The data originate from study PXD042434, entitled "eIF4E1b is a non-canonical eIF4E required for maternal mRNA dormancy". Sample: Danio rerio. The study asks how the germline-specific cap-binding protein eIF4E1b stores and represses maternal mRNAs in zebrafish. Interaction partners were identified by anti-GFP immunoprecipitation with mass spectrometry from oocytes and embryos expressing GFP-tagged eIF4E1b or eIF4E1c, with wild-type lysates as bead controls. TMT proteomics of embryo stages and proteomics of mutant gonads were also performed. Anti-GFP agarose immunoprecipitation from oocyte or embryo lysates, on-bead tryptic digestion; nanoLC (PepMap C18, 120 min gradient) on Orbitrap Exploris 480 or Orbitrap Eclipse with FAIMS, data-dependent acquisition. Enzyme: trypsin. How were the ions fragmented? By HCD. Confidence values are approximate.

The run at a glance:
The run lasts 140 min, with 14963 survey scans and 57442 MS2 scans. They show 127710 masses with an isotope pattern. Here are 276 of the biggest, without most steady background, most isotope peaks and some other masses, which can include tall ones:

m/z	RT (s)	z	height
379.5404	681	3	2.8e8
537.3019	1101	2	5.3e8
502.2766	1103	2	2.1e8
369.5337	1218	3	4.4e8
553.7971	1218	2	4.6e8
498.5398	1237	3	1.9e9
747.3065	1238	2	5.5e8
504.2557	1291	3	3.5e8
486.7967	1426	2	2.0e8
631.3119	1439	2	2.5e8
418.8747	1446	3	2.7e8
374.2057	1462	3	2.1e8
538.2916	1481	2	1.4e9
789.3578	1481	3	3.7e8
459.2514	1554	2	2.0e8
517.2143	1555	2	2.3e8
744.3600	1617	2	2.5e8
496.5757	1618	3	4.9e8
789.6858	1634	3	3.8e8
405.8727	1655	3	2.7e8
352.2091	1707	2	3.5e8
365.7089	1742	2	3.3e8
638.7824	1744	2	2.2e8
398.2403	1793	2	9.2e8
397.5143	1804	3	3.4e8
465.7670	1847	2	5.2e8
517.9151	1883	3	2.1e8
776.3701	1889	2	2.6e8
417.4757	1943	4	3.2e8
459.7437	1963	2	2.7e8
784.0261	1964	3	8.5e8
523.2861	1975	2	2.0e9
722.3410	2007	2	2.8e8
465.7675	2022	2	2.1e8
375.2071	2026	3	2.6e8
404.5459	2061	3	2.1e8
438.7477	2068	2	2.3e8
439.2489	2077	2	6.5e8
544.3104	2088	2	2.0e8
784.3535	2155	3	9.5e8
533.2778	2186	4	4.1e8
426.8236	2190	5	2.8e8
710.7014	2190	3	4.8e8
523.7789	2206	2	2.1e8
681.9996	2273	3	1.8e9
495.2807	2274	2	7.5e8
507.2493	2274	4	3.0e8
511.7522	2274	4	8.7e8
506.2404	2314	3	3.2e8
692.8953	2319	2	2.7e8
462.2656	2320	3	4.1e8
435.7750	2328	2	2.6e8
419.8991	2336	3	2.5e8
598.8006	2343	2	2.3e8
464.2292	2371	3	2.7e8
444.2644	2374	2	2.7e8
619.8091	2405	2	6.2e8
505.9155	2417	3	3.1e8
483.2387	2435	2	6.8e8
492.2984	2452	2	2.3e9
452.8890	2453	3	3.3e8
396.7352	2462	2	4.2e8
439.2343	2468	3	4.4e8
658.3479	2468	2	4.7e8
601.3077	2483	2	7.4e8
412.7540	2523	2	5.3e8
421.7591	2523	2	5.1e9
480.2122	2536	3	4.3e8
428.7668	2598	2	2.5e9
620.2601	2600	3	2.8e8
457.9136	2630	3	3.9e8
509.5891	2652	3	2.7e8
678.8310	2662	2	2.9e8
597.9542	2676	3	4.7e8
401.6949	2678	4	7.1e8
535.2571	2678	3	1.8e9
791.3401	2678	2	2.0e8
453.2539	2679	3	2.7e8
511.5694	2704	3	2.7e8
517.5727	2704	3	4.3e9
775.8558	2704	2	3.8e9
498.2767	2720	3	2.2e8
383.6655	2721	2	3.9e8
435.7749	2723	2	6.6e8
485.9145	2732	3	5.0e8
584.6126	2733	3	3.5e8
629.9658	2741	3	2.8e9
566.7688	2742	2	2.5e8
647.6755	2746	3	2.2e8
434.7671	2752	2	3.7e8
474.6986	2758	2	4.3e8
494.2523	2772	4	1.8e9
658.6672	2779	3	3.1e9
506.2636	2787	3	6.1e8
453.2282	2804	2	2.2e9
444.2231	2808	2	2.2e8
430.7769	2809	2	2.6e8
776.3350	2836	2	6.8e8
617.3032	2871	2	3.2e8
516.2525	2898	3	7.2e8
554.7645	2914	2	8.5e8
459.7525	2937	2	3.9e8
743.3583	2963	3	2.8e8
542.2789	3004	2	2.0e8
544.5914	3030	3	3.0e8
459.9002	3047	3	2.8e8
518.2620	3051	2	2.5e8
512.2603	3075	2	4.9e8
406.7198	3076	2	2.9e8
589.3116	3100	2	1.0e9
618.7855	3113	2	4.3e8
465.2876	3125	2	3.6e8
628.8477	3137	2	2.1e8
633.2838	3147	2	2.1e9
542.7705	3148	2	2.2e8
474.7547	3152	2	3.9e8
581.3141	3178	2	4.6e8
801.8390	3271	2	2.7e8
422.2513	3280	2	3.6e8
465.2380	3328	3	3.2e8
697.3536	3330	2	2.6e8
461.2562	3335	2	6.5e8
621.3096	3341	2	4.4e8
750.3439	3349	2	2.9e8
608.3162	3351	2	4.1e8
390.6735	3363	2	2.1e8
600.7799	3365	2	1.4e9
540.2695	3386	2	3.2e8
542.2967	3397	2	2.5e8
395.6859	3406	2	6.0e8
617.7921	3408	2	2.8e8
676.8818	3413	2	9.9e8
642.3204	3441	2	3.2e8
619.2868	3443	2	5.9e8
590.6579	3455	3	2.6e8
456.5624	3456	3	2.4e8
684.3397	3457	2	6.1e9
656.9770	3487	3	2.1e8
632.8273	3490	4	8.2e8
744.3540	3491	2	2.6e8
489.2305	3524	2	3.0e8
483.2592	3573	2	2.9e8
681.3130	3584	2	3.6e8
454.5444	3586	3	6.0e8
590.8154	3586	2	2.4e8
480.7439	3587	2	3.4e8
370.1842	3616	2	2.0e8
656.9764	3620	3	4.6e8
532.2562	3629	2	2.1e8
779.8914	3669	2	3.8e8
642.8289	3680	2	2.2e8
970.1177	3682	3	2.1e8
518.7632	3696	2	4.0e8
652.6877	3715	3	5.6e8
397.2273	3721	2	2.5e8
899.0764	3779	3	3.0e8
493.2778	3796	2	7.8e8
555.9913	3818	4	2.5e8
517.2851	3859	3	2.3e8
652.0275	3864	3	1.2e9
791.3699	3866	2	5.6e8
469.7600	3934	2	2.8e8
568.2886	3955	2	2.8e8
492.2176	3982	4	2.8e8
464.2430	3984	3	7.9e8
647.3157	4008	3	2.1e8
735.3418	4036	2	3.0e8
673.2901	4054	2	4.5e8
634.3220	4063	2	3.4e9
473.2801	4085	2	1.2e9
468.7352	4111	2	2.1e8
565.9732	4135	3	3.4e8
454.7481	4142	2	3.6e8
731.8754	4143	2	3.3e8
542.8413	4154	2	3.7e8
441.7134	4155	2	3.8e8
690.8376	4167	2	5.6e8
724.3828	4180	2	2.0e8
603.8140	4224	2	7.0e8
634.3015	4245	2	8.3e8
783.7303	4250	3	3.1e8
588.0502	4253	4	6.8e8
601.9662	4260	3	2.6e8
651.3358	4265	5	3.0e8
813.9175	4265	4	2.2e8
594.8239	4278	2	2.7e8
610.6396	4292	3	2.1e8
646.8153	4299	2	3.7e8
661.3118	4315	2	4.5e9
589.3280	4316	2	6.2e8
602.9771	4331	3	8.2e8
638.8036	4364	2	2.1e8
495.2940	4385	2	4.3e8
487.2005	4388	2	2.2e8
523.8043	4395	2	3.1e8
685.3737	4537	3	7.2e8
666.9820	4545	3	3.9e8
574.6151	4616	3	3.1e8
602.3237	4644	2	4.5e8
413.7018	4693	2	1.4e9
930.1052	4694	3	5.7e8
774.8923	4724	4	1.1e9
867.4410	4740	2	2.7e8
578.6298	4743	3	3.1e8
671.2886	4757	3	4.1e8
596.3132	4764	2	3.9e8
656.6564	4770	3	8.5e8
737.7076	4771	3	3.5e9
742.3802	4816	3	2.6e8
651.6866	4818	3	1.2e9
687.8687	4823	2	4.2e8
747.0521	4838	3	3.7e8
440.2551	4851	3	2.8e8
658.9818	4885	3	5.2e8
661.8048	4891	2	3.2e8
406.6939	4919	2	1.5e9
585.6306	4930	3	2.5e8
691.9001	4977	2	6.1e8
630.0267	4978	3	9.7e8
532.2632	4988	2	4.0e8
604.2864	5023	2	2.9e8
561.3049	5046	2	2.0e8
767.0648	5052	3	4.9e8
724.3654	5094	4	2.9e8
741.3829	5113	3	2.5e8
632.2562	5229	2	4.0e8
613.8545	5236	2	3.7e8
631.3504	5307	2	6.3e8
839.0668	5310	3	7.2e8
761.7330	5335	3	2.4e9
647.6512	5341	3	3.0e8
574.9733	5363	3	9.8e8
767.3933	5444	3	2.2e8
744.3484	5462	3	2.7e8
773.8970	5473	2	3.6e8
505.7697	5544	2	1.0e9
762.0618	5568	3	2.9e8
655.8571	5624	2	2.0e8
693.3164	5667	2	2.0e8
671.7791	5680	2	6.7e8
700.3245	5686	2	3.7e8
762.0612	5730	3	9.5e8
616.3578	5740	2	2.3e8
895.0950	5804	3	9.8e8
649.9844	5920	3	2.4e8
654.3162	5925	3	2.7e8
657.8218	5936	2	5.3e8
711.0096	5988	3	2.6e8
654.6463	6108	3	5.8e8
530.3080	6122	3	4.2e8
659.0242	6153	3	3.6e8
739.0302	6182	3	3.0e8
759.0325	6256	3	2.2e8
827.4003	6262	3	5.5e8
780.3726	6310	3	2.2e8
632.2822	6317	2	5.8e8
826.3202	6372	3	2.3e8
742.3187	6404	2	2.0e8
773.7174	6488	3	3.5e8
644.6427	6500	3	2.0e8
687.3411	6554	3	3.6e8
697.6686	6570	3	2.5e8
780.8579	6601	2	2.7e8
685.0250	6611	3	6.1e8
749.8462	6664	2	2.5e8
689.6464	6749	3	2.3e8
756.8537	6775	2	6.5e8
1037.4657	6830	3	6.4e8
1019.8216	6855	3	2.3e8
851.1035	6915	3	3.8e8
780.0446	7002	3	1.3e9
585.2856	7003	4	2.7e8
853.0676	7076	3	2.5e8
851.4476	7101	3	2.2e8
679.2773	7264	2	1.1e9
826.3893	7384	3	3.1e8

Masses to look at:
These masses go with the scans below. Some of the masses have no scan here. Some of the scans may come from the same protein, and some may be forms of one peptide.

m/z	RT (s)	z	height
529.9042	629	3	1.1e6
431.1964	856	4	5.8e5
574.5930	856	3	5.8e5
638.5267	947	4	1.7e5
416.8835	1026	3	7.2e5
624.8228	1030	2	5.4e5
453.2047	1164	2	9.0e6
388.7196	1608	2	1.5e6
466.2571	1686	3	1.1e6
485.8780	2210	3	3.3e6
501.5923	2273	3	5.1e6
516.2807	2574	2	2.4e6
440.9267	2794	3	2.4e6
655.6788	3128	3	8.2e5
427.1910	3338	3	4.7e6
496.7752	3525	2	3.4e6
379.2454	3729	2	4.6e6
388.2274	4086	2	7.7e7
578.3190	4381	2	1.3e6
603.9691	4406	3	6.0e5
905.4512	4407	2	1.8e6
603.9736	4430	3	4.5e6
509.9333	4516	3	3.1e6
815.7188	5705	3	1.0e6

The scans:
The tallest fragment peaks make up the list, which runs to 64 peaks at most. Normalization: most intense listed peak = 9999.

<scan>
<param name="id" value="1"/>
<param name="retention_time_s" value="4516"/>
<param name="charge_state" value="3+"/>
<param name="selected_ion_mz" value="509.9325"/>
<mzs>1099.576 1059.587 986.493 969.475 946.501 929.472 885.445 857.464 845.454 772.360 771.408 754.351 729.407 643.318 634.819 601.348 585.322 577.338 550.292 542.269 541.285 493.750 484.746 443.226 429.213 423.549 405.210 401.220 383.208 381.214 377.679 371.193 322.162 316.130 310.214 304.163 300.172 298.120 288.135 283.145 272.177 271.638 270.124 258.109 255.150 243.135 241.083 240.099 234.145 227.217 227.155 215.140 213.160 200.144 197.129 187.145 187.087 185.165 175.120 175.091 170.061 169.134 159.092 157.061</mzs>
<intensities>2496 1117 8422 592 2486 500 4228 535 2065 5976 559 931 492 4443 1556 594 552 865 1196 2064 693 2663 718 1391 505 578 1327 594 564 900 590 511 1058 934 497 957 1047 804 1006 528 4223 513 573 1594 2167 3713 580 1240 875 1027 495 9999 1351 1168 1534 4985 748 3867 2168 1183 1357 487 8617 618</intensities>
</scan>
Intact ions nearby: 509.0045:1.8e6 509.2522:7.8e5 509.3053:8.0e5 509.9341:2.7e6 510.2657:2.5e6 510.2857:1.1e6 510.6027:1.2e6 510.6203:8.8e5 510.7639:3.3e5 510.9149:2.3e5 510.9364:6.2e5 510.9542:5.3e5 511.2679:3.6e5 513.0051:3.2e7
Top candidate: LEWLTLETHTER
Estimated probability: 0.99
Peak annotations: immonium W at 159.092; y1 at 175.120; a2 at 215.140; b2 at 243.135; y4(2+) at 271.638; WL-CO internal at 272.177; EW-CO internal at 288.135; EW-H2O internal at 298.120; WL internal at 300.172; y2 at 304.163; EW internal at 316.130; y5(2+) at 322.162; y6-H2O(2+) at 377.679; a3 at 401.220; y3 at 405.210; b3 at 429.213; y7(2+) at 443.226; y8-H2O(2+) at 484.746; y8(2+) at 493.750; y9-H2O(2+) at 541.285; y4 at 542.269; y9(2+) at 550.292; y10-NH3(2+) at 634.819; y5 at 643.318; y6-H2O at 754.351; y6 at 772.360; y7 at 885.445; y8-NH3 at 969.475; y8 at 986.493; y9 at 1099.576

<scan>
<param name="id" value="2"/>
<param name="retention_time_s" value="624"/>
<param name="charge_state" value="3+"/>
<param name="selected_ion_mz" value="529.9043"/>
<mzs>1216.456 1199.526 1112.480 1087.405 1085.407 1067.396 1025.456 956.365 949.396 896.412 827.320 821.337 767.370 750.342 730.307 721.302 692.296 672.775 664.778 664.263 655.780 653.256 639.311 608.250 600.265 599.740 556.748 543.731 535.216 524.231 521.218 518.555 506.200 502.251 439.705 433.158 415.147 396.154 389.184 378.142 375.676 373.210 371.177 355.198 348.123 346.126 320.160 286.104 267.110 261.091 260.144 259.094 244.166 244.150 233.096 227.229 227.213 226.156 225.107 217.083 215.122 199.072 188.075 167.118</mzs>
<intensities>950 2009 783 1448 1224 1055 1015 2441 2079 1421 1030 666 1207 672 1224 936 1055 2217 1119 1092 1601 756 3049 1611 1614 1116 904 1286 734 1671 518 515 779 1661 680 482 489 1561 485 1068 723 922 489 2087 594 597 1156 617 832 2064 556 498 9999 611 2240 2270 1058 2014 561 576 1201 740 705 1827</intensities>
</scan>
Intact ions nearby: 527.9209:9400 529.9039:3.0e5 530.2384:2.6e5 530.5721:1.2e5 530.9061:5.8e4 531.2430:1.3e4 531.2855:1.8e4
Top candidate: KMESSEEQHEEPK
Estimated probability: 0.99
Peak annotations: ES-H2O internal at 199.072; ES internal at 217.083; y2-H2O at 226.156; ME-CO internal at 233.096; y2 at 244.166; EE internal at 259.094; b2 at 260.144; ME internal at 261.091; HE internal at 267.110; y5(2+) at 320.160; SEE internal at 346.126; MES internal at 348.123; y3-H2O at 355.198; b3-H2O at 371.177; y3 at 373.210; y6-NH3(2+) at 375.676; HEE-H2O internal at 378.142; b3 at 389.184; HEE internal at 396.154; ESSE internal at 433.158; y7-H2O(2+) at 439.705; y4 at 502.251; p-NH3(3+) at 524.231; b9-NH3(2+) at 535.216; b9(2+) at 543.731; y9(2+) at 556.748; b10-NH3(2+) at 599.740; y10(2+) at 600.265; b10(2+) at 608.250; y5 at 639.311; y11-H2O(2+) at 655.780; b11-NH3(2+) at 664.263; b11(2+) at 672.775; b6 at 692.296; b12(2+) at 721.302; y12(2+) at 730.307; y6-NH3 at 750.342; y6 at 767.370; b7 at 821.337; y7 at 896.412; b8 at 949.396; y8 at 1025.456; y9 at 1112.480; y10 at 1199.526

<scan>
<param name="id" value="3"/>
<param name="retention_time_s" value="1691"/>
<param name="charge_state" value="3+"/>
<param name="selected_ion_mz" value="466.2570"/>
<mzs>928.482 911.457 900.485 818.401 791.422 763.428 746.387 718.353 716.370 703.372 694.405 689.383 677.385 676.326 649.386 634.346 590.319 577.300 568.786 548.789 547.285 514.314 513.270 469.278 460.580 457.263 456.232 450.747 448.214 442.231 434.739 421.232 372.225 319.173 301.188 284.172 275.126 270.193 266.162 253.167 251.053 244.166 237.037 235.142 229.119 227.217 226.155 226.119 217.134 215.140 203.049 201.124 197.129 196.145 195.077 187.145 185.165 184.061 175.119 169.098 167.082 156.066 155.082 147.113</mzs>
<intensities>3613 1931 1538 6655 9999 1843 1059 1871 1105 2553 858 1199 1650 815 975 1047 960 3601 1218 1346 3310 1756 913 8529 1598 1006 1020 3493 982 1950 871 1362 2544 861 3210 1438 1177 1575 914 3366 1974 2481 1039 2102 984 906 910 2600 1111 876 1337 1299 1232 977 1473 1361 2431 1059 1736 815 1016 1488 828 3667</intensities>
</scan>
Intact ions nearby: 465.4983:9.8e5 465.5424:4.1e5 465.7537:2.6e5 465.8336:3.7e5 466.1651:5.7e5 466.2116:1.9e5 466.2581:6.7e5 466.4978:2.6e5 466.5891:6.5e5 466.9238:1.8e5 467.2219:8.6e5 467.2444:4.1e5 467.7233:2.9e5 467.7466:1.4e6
Top candidate: LRPFYNHPAGPK
Estimated probability: 0.99
Peak annotations: y1 at 147.113; GP internal at 155.082; PA internal at 169.098; b3-H2O(2+) at 175.119; PAG internal at 226.119; y2-H2O at 226.155; y5(2+) at 235.142; y2 at 244.166; b2-NH3 at 253.167; b2 at 270.193; y3 at 301.188; y4 at 372.225; b7-NH3(2+) at 456.232; p-NH3(3+) at 460.580; y5 at 469.278; b8(2+) at 513.270; b4 at 514.314; b9(2+) at 548.789; b10-NH3(2+) at 568.786; b10(2+) at 577.300; a5 at 649.386; b5 at 677.385; a6 at 763.428; b6 at 791.422; a7 at 900.485; b7-NH3 at 911.457; b7 at 928.482

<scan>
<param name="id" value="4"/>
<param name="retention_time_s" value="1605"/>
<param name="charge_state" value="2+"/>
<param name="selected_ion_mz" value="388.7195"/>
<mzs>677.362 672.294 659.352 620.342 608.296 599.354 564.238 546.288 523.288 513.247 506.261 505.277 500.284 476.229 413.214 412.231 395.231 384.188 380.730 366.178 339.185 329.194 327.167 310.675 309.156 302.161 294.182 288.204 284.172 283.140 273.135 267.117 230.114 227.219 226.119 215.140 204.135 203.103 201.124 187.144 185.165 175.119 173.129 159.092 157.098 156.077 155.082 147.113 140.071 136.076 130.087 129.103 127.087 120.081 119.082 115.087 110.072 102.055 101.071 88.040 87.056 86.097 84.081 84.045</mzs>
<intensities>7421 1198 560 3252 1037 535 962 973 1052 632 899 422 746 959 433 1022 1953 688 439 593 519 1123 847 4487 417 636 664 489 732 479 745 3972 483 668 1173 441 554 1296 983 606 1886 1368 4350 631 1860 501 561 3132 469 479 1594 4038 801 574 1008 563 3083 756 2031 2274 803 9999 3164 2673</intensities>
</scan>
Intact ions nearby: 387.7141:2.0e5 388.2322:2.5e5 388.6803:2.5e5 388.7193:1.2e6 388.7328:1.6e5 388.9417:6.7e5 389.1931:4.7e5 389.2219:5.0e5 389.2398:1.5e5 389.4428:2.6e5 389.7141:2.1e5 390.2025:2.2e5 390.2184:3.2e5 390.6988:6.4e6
Top candidate: VGPQTFK
Estimated probability: 0.98
Peak annotations: immonium Q-NH3 at 84.045; immonium K-NH3 at 84.081; immonium Q at 101.071; immonium F at 120.081; a2 at 129.103; y1-NH3 at 130.087; y1 at 147.113; b2 at 157.098; GPQ internal at 283.140; y2 at 294.182; y5-NH3(2+) at 302.161; PQT-H2O internal at 309.156; y5(2+) at 310.675; PQT internal at 327.167; y6(2+) at 339.185; GPQT internal at 384.188; y3 at 395.231; y4-H2O at 505.277; y4-NH3 at 506.261; y4 at 523.288; y5 at 620.342; y6-H2O at 659.352; y6 at 677.362

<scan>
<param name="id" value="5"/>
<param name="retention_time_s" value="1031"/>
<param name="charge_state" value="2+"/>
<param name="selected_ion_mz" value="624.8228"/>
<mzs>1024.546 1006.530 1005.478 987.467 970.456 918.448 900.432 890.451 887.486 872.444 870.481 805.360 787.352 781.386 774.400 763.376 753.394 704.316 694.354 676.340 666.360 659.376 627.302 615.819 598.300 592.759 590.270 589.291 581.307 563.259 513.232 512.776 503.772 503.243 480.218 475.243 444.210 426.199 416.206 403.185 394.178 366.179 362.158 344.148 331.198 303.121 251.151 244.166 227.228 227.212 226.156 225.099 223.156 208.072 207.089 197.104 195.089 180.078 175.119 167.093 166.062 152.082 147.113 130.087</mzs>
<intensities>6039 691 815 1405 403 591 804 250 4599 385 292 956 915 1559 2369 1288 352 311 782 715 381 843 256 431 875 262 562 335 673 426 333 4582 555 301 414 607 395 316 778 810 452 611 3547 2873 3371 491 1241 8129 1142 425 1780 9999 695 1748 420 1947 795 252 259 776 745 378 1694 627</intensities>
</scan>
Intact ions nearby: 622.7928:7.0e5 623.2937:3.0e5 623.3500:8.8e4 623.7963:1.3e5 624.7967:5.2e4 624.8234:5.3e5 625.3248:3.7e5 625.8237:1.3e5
Top candidate: SHHLDNTLSPK
Estimated probability: 0.99
Peak annotations: y1-NH3 at 130.087; y1 at 147.113; a2 at 197.104; b2-H2O at 207.089; HL-CO internal at 223.156; b2 at 225.099; y2-H2O at 226.156; y2 at 244.166; HL internal at 251.151; y3 at 331.198; b3-H2O at 344.148; b3 at 362.158; HLD internal at 366.179; b7-H2O(2+) at 394.178; b7(2+) at 403.185; LDNT internal at 444.210; b4 at 475.243; b9(2+) at 503.243; y9-H2O(2+) at 503.772; y9(2+) at 512.776; y10(2+) at 581.307; b5 at 590.270; p-H2O(2+) at 615.819; y6 at 659.376; b6 at 704.316; y7 at 774.400; b7-H2O at 787.352; b7 at 805.360; y8 at 887.486; a8 at 890.451; b8-H2O at 900.432; b8 at 918.448; b9-H2O at 987.467; b9 at 1005.478; y9-H2O at 1006.530; y9 at 1024.546

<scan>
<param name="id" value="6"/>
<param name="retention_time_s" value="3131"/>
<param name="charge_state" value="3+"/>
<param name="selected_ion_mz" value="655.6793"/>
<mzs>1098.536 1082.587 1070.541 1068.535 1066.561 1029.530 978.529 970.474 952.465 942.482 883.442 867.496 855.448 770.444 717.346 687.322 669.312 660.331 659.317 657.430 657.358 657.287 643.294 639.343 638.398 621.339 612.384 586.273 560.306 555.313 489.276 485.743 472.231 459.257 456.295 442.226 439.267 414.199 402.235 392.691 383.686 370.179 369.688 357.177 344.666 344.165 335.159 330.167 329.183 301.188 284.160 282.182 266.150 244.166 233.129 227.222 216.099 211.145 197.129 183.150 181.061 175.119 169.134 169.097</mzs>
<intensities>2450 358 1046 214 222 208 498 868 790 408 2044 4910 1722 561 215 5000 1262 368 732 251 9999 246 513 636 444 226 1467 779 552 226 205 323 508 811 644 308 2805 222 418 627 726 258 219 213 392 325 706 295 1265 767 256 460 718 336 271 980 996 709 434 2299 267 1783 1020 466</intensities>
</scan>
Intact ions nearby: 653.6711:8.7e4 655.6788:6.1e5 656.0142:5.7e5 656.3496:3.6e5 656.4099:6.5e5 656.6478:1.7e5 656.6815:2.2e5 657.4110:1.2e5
Top candidate: RWENTPVSQPIPTGTGPK
Estimated probability: 0.99
Peak annotations: PV-CO internal at 169.134; PI-CO internal at 183.150; PV internal at 197.129; PI internal at 211.145; NT internal at 216.099; y2 at 244.166; y3-NH3 at 284.160; y3 at 301.188; y7(2+) at 329.183; b5-H2O(2+) at 335.159; b5(2+) at 344.165; PTGT internal at 357.177; b6-H2O(2+) at 383.686; b6(2+) at 392.691; y4 at 402.235; PTGTG internal at 414.199; b7(2+) at 442.226; y5 at 459.257; b3 at 472.231; b8(2+) at 485.743; y10-H2O(2+) at 489.276; y6 at 560.306; b4 at 586.273; y7-H2O at 639.343; y7 at 657.358; b5-H2O at 669.312; b5 at 687.322; y8 at 770.444; a7 at 855.448; y9 at 867.496; b7 at 883.442; a8 at 942.482; b8-H2O at 952.465; b8 at 970.474; y10-NH3 at 978.529; a9 at 1070.541; y11 at 1082.587; b9 at 1098.536

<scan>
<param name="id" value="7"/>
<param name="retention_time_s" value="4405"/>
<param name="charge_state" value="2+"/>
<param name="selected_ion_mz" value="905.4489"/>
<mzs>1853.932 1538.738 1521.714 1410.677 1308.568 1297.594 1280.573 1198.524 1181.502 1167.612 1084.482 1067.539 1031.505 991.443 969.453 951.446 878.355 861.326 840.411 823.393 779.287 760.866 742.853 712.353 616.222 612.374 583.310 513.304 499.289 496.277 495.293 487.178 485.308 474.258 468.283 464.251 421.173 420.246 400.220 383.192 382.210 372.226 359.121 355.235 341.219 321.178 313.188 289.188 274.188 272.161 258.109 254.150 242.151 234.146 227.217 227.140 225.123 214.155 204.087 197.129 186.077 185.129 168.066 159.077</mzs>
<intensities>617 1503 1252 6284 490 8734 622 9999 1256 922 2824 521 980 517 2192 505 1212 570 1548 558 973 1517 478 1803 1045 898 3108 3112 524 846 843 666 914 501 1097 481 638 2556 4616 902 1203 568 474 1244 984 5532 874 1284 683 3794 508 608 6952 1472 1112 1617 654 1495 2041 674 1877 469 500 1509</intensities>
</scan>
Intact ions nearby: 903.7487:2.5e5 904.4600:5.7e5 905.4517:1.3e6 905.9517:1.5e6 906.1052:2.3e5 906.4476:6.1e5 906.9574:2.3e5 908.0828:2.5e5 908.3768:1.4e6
Top candidate: SAIQLVNDEQEYVSSK
Estimated probability: 0.99
Peak annotations: b2 at 159.077; AI internal at 185.129; IQ-CO internal at 214.155; y2 at 234.146; IQ internal at 242.151; b3-H2O at 254.150; EQ internal at 258.109; b3 at 272.161; AIQ internal at 313.188; y3 at 321.178; QLV internal at 341.219; IQL internal at 355.235; NDE internal at 359.121; a4 at 372.226; b4-H2O at 382.210; b4-NH3 at 383.192; b4 at 400.220; y4 at 420.246; QEY internal at 421.173; a5 at 485.308; NDEQ internal at 487.178; b5-H2O at 495.293; b5-NH3 at 496.277; b5 at 513.304; y5 at 583.310; b6 at 612.374; y6 at 712.353; y13-H2O(2+) at 760.866; y7-NH3 at 823.393; y7 at 840.411; y8-H2O at 951.446; y8 at 969.453; y9 at 1084.482; y10-NH3 at 1181.502; y10 at 1198.524; y11-NH3 at 1280.573; y11 at 1297.594; y12 at 1410.677; y13-NH3 at 1521.714; y13 at 1538.738

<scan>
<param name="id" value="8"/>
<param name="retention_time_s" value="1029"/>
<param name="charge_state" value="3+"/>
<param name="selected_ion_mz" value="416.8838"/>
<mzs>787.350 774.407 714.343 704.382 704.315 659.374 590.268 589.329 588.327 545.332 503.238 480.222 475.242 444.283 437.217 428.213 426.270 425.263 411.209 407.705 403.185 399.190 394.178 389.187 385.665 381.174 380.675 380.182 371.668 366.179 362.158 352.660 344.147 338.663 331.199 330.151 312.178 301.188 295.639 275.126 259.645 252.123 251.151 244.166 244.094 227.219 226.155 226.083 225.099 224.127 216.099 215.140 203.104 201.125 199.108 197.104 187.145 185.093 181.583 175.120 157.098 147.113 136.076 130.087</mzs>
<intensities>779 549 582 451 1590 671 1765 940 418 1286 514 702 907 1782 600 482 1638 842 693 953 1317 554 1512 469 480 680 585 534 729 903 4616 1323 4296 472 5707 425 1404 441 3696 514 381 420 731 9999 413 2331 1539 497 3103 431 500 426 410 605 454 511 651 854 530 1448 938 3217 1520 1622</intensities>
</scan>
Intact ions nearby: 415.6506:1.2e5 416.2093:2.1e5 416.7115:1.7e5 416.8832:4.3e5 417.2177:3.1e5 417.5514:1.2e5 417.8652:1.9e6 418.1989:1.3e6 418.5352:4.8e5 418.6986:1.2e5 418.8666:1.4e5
Same neutral mass as scan 5, in a different charge state and at about the same time. Shared peaks include scan 5's b6, b7(2+), b9(2+), y1, y2, y3, y6 and y7.
Top candidate: SHHLDNTLSPK
Estimated probability: 0.99
Peak annotations: y1-NH3 at 130.087; y1 at 147.113; y3-H2O(2+) at 157.098; b3(2+) at 181.583; SP internal at 185.093; TL-CO internal at 187.145; a2 at 197.104; LS internal at 201.125; TL internal at 215.140; NT internal at 216.099; b2 at 225.099; y2-H2O at 226.155; y2 at 244.166; HL internal at 251.151; HH internal at 275.126; b5(2+) at 295.639; y3 at 331.199; b3-H2O at 344.147; b6(2+) at 352.660; b3 at 362.158; HLD internal at 366.179; b7-H2O(2+) at 394.178; b7(2+) at 403.185; p-NH3(3+) at 411.209; y4-H2O at 426.270; y4 at 444.283; b4 at 475.242; HLDN internal at 480.222; b9(2+) at 503.238; y5 at 545.332; b5 at 590.268; y6 at 659.374; b6 at 704.315; y7 at 774.407; b7-H2O at 787.350

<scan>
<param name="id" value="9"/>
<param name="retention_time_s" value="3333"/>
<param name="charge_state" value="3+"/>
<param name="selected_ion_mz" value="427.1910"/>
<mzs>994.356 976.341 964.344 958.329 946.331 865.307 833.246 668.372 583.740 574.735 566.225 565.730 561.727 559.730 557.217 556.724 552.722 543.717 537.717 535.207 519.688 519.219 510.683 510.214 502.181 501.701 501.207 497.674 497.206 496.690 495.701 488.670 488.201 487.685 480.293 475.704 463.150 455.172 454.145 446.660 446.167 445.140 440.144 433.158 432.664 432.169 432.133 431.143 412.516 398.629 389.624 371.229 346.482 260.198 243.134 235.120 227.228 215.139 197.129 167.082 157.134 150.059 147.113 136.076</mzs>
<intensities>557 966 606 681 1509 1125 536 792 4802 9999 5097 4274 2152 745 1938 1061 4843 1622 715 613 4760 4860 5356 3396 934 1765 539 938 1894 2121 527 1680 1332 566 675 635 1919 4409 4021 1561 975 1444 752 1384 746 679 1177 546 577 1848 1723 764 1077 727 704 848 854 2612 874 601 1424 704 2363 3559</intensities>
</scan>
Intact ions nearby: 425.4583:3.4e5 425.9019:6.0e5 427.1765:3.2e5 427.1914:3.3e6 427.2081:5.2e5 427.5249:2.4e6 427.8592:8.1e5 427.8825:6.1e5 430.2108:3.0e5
Top candidate: unidentified

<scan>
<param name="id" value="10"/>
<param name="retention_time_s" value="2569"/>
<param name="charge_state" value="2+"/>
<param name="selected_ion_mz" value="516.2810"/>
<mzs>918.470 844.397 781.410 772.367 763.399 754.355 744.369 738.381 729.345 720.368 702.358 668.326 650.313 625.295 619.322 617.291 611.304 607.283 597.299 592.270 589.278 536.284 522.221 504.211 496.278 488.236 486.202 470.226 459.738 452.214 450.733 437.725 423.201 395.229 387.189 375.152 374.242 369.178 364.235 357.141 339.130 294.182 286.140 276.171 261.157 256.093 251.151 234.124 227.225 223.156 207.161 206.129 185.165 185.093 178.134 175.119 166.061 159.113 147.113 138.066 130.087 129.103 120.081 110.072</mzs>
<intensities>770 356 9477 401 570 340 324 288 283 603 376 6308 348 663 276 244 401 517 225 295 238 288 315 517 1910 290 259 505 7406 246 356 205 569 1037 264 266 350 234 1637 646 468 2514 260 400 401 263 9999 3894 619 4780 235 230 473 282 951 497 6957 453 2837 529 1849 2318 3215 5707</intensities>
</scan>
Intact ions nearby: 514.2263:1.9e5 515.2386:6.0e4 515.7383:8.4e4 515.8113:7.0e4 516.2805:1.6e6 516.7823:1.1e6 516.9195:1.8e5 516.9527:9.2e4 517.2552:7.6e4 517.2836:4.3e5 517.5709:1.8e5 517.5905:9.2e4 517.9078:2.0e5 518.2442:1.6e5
Top candidate: IHIGDTTFK
Estimated probability: 0.99
Peak annotations: immonium H at 110.072; immonium F at 120.081; y1-H2O at 129.103; y1-NH3 at 130.087; y1 at 147.113; a2 at 223.156; b2 at 251.151; y2-H2O at 276.171; IGD internal at 286.140; y2 at 294.182; b3 at 364.235; GDTT internal at 375.152; IGDT internal at 387.189; y3 at 395.229; HIGD internal at 423.201; y8-H2O(2+) at 450.733; y8(2+) at 459.738; y4 at 496.278; b5 at 536.284; y5 at 611.304; b6-H2O at 619.322; y6-H2O at 650.313; y6 at 668.326; b7-H2O at 720.368; b7 at 738.381; y7-H2O at 763.399; y7 at 781.410; y8 at 918.470

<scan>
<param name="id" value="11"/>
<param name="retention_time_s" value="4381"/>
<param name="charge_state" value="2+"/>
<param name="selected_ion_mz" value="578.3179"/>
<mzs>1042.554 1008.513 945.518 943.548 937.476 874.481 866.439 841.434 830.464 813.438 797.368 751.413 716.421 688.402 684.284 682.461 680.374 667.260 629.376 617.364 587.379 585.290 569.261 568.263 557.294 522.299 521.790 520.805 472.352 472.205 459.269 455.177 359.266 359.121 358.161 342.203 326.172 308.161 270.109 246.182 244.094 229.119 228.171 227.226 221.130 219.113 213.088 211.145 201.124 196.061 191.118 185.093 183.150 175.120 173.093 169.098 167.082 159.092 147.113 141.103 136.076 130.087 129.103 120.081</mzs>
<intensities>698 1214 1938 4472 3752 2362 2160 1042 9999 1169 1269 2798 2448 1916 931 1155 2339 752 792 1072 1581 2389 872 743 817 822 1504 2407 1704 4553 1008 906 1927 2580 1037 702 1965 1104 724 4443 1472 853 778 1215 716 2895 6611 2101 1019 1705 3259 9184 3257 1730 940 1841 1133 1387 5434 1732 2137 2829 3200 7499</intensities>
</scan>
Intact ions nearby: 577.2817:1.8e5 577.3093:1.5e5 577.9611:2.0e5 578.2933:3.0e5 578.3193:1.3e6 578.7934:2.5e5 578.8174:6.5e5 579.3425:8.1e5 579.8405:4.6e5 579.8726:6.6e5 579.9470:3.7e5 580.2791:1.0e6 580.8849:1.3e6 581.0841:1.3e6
Top candidate: DPLNEDLIVK
Estimated probability: 0.99
Peak annotations: y1-H2O at 129.103; y1-NH3 at 130.087; y1 at 147.113; PL-CO internal at 183.150; a2 at 185.093; DL-CO internal at 201.124; PL internal at 211.145; b2 at 213.088; y2-H2O at 228.171; DL internal at 229.119; NE internal at 244.094; y2 at 246.182; b3-H2O at 308.161; b3 at 326.172; DLI internal at 342.203; EDL internal at 358.161; NED internal at 359.121; y3 at 359.266; LNED internal at 472.205; y4 at 472.352; y9(2+) at 520.805; b5 at 569.261; y5 at 587.379; b6-NH3 at 667.260; b6 at 684.284; y6 at 716.421; b7 at 797.368; y7-NH3 at 813.438; y7 at 830.464; y8 at 943.548

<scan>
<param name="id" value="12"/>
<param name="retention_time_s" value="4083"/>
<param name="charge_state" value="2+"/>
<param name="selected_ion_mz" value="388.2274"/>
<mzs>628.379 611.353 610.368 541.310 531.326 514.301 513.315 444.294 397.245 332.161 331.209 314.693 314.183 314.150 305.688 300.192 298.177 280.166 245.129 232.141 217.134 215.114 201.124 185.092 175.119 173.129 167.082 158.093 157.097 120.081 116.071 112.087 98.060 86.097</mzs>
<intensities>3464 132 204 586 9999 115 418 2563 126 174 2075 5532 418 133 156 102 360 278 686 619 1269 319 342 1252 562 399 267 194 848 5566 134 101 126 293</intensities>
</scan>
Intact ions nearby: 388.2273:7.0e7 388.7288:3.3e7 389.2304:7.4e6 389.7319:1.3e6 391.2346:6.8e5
Top candidate: PFVTVGR
Estimated probability: 0.45
Next best: MLSLGVR (0.15)
Peak annotations for the first candidate: immonium R-NH3 at 112.087; immonium F at 120.081; VG internal at 157.097; y1-NH3 at 158.093; VT-CO internal at 173.129; y1 at 175.119; VT internal at 201.124; y2-NH3 at 215.114; a2 at 217.134; y2 at 232.141; b2 at 245.129; VTV internal at 300.192; y3-NH3 at 314.183; y3 at 331.209; y5-H2O at 513.315; y5-NH3 at 514.301; y5 at 531.326

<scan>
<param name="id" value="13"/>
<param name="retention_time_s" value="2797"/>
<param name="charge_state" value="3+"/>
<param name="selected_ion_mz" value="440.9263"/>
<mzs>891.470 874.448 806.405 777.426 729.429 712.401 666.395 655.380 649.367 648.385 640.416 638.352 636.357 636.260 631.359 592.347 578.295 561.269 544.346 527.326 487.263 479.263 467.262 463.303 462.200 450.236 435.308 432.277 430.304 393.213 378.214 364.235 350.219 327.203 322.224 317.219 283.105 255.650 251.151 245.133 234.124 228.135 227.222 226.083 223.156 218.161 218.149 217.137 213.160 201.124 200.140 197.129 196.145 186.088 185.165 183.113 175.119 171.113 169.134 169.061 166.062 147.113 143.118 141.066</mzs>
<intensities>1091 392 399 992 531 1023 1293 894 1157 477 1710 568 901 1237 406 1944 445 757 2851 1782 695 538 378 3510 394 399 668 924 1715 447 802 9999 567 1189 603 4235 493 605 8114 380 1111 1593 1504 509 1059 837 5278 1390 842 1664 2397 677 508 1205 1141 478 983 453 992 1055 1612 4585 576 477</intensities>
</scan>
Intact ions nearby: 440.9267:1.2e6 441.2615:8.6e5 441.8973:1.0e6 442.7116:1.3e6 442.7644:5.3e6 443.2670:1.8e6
Top candidate: IHLVEGQNLVAK
Estimated probability: 0.99
Peak annotations: VA-CO internal at 143.118; y1 at 147.113; VA internal at 171.113; LV-CO internal at 185.165; GQ internal at 186.088; y2-H2O at 200.140; y2-NH3 at 201.124; LV internal at 213.160; y2 at 218.149; a2 at 223.156; NL internal at 228.135; b2 at 251.151; y3 at 317.219; NLV internal at 327.203; HLV internal at 350.219; b3 at 364.235; y4 at 430.304; a4 at 435.308; b4 at 463.303; HLVE internal at 479.263; y5 at 544.346; b5 at 592.347; b6-H2O at 631.359; b6 at 649.367; y6-NH3 at 655.380; y7-NH3 at 712.401; y7 at 729.429; b7 at 777.426; b8-NH3 at 874.448; b8 at 891.470

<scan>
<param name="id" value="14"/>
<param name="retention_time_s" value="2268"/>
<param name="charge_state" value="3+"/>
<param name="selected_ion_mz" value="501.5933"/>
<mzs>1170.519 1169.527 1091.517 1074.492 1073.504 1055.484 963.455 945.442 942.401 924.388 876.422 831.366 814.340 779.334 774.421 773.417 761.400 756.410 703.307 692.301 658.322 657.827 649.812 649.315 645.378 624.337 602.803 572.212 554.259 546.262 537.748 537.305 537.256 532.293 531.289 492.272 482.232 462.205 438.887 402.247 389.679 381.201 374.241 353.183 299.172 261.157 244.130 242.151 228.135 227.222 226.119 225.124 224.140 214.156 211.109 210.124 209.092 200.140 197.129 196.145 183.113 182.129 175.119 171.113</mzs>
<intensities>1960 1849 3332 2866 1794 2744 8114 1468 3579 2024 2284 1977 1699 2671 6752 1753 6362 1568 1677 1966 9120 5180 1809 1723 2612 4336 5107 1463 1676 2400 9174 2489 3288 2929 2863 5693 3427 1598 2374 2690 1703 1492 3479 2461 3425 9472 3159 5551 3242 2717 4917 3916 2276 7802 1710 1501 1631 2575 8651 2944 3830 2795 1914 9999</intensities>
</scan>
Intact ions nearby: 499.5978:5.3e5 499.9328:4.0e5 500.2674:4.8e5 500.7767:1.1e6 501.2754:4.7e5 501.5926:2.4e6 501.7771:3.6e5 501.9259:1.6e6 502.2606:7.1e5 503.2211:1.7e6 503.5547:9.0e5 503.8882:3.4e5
Top candidate: AVQLQSDHSYLNK
Estimated probability: 0.99
Peak annotations: b2 at 171.113; VQ-CO internal at 200.140; QL-CO internal at 214.156; VQ internal at 228.135; QL internal at 242.151; y2-NH3 at 244.130; y2 at 261.157; b3 at 299.172; y3 at 374.241; y6(2+) at 381.201; y8(2+) at 482.232; y9-H2O(2+) at 537.256; y4 at 537.305; y9-NH3(2+) at 537.748; y9(2+) at 546.262; y10(2+) at 602.803; y5 at 624.337; y11-H2O(2+) at 657.827; y11-NH3(2+) at 658.322; y6 at 761.400; y7 at 876.422; y8-H2O at 945.442; y8 at 963.455; y9-H2O at 1073.504; y9-NH3 at 1074.492; y9 at 1091.517

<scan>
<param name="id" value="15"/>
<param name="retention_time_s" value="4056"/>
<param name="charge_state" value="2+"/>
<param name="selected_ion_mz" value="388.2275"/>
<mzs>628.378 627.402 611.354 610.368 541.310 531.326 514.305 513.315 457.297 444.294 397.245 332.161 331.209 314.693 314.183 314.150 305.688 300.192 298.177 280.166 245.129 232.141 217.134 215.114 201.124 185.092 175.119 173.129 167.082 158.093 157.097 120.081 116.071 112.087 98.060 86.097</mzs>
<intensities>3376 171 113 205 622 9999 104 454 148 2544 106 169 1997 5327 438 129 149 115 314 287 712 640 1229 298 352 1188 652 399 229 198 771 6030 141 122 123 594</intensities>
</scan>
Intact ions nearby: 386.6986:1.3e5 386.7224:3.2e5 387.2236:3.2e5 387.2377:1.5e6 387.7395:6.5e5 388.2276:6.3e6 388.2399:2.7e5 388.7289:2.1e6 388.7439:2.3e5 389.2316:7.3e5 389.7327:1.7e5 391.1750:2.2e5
Top candidate: PFVTVGR
Estimated probability: 0.35
Next best: MLSLGVR (0.20)
Peak annotations for the first candidate: immonium R-NH3 at 112.087; immonium F at 120.081; VG internal at 157.097; y1-NH3 at 158.093; VT-CO internal at 173.129; y1 at 175.119; VT internal at 201.124; y2-NH3 at 215.114; a2 at 217.134; y2 at 232.141; b2 at 245.129; VTV internal at 300.192; y3-NH3 at 314.183; y3 at 331.209; y5-H2O at 513.315; y5 at 531.326

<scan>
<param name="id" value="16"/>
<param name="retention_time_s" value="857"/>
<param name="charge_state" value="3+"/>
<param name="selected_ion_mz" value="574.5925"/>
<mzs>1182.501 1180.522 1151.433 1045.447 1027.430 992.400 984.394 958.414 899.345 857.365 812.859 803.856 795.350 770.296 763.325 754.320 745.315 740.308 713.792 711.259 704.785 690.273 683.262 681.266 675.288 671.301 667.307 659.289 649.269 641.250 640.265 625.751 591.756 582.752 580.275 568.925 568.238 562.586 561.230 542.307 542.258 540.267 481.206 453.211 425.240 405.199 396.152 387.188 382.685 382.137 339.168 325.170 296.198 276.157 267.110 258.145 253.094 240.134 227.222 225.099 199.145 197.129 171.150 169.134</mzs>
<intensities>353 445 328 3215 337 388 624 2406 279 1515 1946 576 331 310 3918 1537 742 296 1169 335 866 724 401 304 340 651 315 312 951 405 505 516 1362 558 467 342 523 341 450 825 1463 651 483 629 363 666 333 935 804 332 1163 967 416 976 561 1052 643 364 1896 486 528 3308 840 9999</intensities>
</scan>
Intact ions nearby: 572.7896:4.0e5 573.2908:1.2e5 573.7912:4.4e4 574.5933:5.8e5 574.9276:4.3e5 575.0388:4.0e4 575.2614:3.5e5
Top candidate: PVVEDHSTGEEHEEK
Estimated probability: 0.99
Peak annotations: a2 at 169.134; VV-CO internal at 171.150; b2 at 197.129; VV internal at 199.145; HS internal at 225.099; DH internal at 253.094; y2-H2O at 258.145; EH internal at 267.110; y2 at 276.157; b3 at 296.198; b6(2+) at 339.168; EDH internal at 382.137; b7(2+) at 382.685; y3-H2O at 387.188; EEH internal at 396.152; y3 at 405.199; b4 at 425.240; VEDH internal at 481.206; b5 at 540.267; y4 at 542.258; y10-H2O(2+) at 582.752; y10(2+) at 591.756; y11-H2O(2+) at 640.265; y11(2+) at 649.269; b12(2+) at 659.289; y5 at 671.301; y12-H2O(2+) at 704.785; y12(2+) at 713.792; y13-H2O(2+) at 754.320; y13(2+) at 763.325; y14-H2O(2+) at 803.856; y14(2+) at 812.859; y7 at 857.365; y8 at 958.414; y9-H2O at 1027.430; y9 at 1045.447; b11 at 1180.522; y10 at 1182.501

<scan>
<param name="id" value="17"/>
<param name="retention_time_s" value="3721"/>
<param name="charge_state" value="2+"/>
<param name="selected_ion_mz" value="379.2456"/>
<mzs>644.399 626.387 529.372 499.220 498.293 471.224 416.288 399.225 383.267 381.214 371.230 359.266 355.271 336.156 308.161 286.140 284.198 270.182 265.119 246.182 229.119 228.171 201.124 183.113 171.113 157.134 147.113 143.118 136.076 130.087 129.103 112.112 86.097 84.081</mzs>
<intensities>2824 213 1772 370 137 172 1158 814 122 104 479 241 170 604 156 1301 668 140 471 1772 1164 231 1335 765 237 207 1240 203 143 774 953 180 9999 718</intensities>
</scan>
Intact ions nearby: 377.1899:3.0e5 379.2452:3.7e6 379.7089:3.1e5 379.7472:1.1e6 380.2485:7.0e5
Top candidate: LDLGIVK
Estimated probability: 0.98
Peak annotations: immonium K-NH3 at 84.081; immonium L/I at 86.097; y1-H2O at 129.103; y1-NH3 at 130.087; LG-CO internal at 143.118; y1 at 147.113; LG internal at 171.113; a2 at 201.124; y2-H2O at 228.171; b2 at 229.119; y2 at 246.182; GIV internal at 270.182; LGI internal at 284.198; DLG internal at 286.140; y3 at 359.266; a4 at 371.230; b4-H2O at 381.214; LGIV internal at 383.267; b4 at 399.225; y4 at 416.288; y5 at 529.372; y6-H2O at 626.387; y6 at 644.399

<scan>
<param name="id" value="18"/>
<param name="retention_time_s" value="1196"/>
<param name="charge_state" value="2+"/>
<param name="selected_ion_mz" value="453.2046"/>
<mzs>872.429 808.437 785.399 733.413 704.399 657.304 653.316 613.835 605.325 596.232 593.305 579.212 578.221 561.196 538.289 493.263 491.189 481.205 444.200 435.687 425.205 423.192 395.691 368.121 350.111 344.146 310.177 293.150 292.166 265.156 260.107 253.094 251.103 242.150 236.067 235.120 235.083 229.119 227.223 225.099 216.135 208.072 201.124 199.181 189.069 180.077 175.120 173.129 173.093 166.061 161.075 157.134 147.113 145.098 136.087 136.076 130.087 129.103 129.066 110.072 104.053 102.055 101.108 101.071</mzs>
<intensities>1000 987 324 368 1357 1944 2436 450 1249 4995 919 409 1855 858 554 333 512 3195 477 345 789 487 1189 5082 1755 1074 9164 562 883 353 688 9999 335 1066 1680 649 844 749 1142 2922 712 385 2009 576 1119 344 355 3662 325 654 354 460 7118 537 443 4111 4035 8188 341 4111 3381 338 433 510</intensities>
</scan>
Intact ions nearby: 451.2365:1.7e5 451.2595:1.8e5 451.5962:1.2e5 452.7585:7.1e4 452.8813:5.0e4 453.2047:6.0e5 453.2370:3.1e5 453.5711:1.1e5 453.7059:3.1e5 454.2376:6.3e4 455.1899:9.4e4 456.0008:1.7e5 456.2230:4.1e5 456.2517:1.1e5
Top candidate: EHVDDYK
Estimated probability: 0.70
Peak annotations: immonium K at 101.108; a1 at 102.055; immonium H at 110.072; y1-H2O at 129.103; y1-NH3 at 130.087; immonium Y at 136.076; y1 at 147.113; y2-H2O at 292.166; y2-NH3 at 293.150; y2 at 310.177; y3 at 425.205; p-H2O(2+) at 444.200; b4 at 481.205; b5-H2O at 578.221; b5 at 596.232

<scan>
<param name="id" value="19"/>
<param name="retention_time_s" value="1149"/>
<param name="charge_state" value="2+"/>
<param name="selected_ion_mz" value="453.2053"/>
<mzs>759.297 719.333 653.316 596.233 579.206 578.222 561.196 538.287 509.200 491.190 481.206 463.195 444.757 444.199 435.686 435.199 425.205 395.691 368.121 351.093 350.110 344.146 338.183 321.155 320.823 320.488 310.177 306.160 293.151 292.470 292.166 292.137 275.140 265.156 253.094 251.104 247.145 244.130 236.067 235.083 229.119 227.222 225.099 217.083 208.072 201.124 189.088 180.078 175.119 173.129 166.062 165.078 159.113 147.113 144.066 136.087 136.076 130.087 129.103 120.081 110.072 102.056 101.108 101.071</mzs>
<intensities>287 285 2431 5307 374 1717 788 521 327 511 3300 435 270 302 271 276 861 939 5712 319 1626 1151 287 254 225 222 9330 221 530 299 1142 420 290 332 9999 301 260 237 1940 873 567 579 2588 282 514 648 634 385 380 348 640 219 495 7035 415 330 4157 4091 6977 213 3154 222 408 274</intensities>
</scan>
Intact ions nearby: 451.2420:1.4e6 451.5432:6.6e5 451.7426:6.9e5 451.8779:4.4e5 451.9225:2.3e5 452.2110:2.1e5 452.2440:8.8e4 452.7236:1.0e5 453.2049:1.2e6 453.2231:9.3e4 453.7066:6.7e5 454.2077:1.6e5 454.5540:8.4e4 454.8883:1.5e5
Top candidate: EHVDDYK
Estimated probability: 0.70
Peak annotations: immonium K at 101.108; a1 at 102.056; immonium H at 110.072; y1-H2O at 129.103; y1-NH3 at 130.087; immonium Y at 136.076; y1 at 147.113; y2-H2O at 292.166; y2-NH3 at 293.151; y2 at 310.177; a3 at 338.183; y3 at 425.205; p-H2O(2+) at 444.199; b4-H2O at 463.195; b4 at 481.206; b5-H2O at 578.222; b5 at 596.233; b6 at 759.297

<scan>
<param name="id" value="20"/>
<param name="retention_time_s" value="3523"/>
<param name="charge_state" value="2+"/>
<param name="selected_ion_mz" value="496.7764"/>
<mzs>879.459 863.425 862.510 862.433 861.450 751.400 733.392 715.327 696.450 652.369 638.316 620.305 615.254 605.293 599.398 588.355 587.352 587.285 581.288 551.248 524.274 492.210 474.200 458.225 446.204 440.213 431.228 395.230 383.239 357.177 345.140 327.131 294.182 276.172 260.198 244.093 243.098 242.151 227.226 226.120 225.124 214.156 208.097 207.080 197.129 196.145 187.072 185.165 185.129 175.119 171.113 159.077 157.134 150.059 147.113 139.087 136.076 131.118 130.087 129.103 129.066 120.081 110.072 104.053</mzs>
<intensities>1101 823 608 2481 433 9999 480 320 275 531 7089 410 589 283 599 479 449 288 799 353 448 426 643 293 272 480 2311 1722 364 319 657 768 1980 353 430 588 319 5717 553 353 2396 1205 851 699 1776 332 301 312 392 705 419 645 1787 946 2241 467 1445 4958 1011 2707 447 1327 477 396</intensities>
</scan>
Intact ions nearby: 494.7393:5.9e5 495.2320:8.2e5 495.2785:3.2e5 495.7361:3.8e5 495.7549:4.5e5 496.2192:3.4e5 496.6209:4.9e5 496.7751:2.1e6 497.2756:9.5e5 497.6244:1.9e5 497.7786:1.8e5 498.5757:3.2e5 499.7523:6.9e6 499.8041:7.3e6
Top candidate: IQIGGETFK
Estimated probability: 0.99
Peak annotations: immonium F at 120.081; y1-H2O at 129.103; y1-NH3 at 130.087; y1 at 147.113; GE-CO internal at 159.077; IG internal at 171.113; GE internal at 187.072; a2 at 214.156; b2-NH3 at 225.124; b2 at 242.151; GGE internal at 244.093; y2-H2O at 276.172; y2 at 294.182; GGET internal at 345.140; IGGE internal at 357.177; y3 at 395.230; y8-H2O(2+) at 431.228; y4 at 524.274; y5 at 581.288; y6-H2O at 620.305; y6 at 638.316; y7-H2O at 733.392; y7 at 751.400; y8-H2O at 861.450; y8-NH3 at 862.433; y8 at 879.459

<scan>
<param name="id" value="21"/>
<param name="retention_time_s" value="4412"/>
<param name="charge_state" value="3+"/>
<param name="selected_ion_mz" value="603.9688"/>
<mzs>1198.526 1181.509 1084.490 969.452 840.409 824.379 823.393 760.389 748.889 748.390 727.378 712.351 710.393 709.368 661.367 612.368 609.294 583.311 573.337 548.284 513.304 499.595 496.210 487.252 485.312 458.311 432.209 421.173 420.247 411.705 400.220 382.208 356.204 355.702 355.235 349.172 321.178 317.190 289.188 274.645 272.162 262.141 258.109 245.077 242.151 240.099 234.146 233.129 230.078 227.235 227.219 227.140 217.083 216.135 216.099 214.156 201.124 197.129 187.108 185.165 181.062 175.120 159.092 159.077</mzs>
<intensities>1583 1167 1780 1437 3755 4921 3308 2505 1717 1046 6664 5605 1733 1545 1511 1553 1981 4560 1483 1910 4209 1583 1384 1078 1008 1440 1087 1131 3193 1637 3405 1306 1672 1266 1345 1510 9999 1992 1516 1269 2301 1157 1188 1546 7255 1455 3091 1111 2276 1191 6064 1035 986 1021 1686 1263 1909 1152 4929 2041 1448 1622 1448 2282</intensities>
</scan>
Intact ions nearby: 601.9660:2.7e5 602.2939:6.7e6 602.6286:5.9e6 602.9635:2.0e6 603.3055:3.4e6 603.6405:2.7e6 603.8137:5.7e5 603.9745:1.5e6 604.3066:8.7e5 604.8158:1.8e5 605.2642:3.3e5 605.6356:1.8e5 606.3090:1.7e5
Same neutral mass as scan 7, in a different charge state and at about the same time. The peaks in common include that scan's y3, y4, y5, y6, y7, y8, y9 and y10.
Top candidate: SAIQLVNDEQEYVSSK
Estimated probability: 0.99
Peak annotations: b2 at 159.077; y2-H2O at 216.135; y2 at 234.146; b3 at 272.162; y3 at 321.178; IQL internal at 355.235; b4-H2O at 382.208; b4 at 400.220; y7-H2O(2+) at 411.705; y4 at 420.247; QEY internal at 421.173; a5 at 485.312; b5 at 513.304; y5 at 583.311; b6 at 612.368; y6 at 712.351; y7-NH3 at 823.393; y7 at 840.409; y8 at 969.452; y9 at 1084.490; y10-NH3 at 1181.509; y10 at 1198.526

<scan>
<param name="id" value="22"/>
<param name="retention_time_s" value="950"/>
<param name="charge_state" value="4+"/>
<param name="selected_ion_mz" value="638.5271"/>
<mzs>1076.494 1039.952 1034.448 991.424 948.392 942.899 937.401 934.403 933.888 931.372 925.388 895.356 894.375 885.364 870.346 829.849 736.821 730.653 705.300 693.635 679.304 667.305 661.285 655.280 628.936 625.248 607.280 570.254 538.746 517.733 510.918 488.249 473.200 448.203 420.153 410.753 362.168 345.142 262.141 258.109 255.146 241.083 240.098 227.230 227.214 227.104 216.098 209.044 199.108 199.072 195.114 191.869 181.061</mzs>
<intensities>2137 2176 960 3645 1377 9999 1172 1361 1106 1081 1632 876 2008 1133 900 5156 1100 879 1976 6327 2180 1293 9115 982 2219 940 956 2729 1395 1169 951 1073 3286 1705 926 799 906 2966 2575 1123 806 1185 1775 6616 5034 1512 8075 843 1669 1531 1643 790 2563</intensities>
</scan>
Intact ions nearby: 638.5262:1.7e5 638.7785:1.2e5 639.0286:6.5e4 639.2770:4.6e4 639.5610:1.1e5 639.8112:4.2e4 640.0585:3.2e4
Top candidate: SQEQPPPEGEDSGHKQDEQGEDK
Estimated probability: 0.99
Peak annotations: PP internal at 195.114; b2-NH3 at 199.072; PE-CO internal at 199.108; b2 at 216.098; PE internal at 227.104; QE-H2O internal at 240.098; QE internal at 258.109; y2 at 262.141; b3 at 345.142; y4 at 448.203; b4 at 473.200; y9(2+) at 538.746; b5 at 570.254; y10(2+) at 607.280; PPEGED internal at 625.248; y17(3+) at 628.936; y18(3+) at 661.285; b6 at 667.305; y12(2+) at 679.304; y19(3+) at 693.635; y6 at 705.300; y13(2+) at 736.821; y15(2+) at 829.849; y16-H2O(2+) at 885.364; y16(2+) at 894.375; y8-NH3 at 931.372; y17-H2O(2+) at 933.888; y17(2+) at 942.899; y8 at 948.392; y18(2+) at 991.424; y19(2+) at 1039.952; y9 at 1076.494

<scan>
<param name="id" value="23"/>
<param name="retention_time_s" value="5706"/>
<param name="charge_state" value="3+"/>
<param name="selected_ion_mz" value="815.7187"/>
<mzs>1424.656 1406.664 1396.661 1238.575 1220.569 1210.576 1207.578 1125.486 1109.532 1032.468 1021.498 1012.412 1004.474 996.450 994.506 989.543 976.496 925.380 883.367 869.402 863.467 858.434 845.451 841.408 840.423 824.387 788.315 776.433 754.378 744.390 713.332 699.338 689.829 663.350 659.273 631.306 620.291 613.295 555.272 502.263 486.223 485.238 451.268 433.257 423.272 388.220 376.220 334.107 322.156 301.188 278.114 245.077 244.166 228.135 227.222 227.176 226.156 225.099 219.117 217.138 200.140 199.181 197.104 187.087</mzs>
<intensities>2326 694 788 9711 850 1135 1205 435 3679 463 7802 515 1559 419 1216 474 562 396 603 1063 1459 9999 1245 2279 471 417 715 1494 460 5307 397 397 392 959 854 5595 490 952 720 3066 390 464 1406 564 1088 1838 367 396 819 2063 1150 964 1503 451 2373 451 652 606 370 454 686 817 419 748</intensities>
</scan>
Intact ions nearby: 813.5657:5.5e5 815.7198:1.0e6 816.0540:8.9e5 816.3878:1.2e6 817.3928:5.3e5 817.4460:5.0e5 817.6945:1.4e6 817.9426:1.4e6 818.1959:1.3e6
Top candidate: LLSHPDLSMDEWYNLENSGPK
Estimated probability: 0.99
Peak annotations: SH-CO internal at 197.104; a2 at 199.181; NL-CO internal at 200.140; SH internal at 225.099; y2-H2O at 226.156; b2 at 227.176; NL internal at 228.135; y2 at 244.166; DE internal at 245.077; YN internal at 278.114; y3 at 301.188; SMD internal at 334.107; y4 at 388.220; a4 at 423.272; b4-H2O at 433.257; b4 at 451.268; y5-NH3 at 485.238; y5 at 502.263; b10(2+) at 555.272; y6-H2O at 613.295; y6 at 631.306; PDLSMD internal at 659.273; b6 at 663.350; y7 at 744.390; b7 at 776.433; y8-H2O at 840.423; y8-NH3 at 841.408; b8-H2O at 845.451; y8 at 858.434; b8 at 863.467; b9-H2O at 976.496; b9 at 994.506; y9-NH3 at 1004.474; y9 at 1021.498; b10 at 1109.532; y10 at 1207.578; a11 at 1210.576; b11-H2O at 1220.569; b11 at 1238.575; a12 at 1396.661; b12 at 1424.656

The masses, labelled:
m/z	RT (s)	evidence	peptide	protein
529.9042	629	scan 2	KMESSEEQHEEPK	esyt1b
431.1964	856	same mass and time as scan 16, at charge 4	PVVEDHSTGEEHEEK	esyt1b
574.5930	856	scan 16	PVVEDHSTGEEHEEK	esyt1b
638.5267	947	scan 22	SQEQPPPEGEDSGHKQDEQGEDK	timm50
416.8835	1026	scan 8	SHHLDNTLSPK	esyt1b
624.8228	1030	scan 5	SHHLDNTLSPK	esyt1b
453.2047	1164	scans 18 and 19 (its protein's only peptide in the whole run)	EHVDDYK (uncertain)	adnpb, if the peptide is right (rests on one peptide)
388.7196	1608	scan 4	VGPQTFK	esyt1b
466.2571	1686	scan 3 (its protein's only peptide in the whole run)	LRPFYNHPAGPK	mpc2b (rests on one peptide)
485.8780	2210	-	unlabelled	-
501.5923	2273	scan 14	AVQLQSDHSYLNK	esyt1b
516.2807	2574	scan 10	IHIGDTTFK	esyt1b
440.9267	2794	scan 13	IHLVEGQNLVAK	esyt1b
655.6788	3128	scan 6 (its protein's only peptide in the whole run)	RWENTPVSQPIPTGTGPK	vps36 (rests on one peptide)
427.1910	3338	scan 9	unlabelled	-
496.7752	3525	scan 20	IQIGGETFK	esyt1b
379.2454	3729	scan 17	LDLGIVK	esyt1b
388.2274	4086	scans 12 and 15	PFVTVGR (only a guess)	-
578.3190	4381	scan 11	DPLNEDLIVK	esyt1b
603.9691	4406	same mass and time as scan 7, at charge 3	SAIQLVNDEQEYVSSK	esyt1b
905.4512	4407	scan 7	SAIQLVNDEQEYVSSK	esyt1b
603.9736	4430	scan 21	SAIQLVNDEQEYVSSK	esyt1b
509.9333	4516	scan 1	LEWLTLETHTER	esyt1b
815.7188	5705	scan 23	LLSHPDLSMDEWYNLENSGPK	esyt1b

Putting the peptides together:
- Scans 1, 2, 4, 5, 7, 8, 10, 11, 13, 14, 16, 17, 20, 21 and 23: 13 peptides of Extended synaptotagmin-1 isoform X1 (esyt1b, A0A8N7T8M6). These scans cover residues 90-105, 349-366, 403-409, 432-443, 551-571, 623-634, 652-660, 828-837, 892-904, 1007-1015, 1107-1119 and 1256-1270 of its 1827 residues.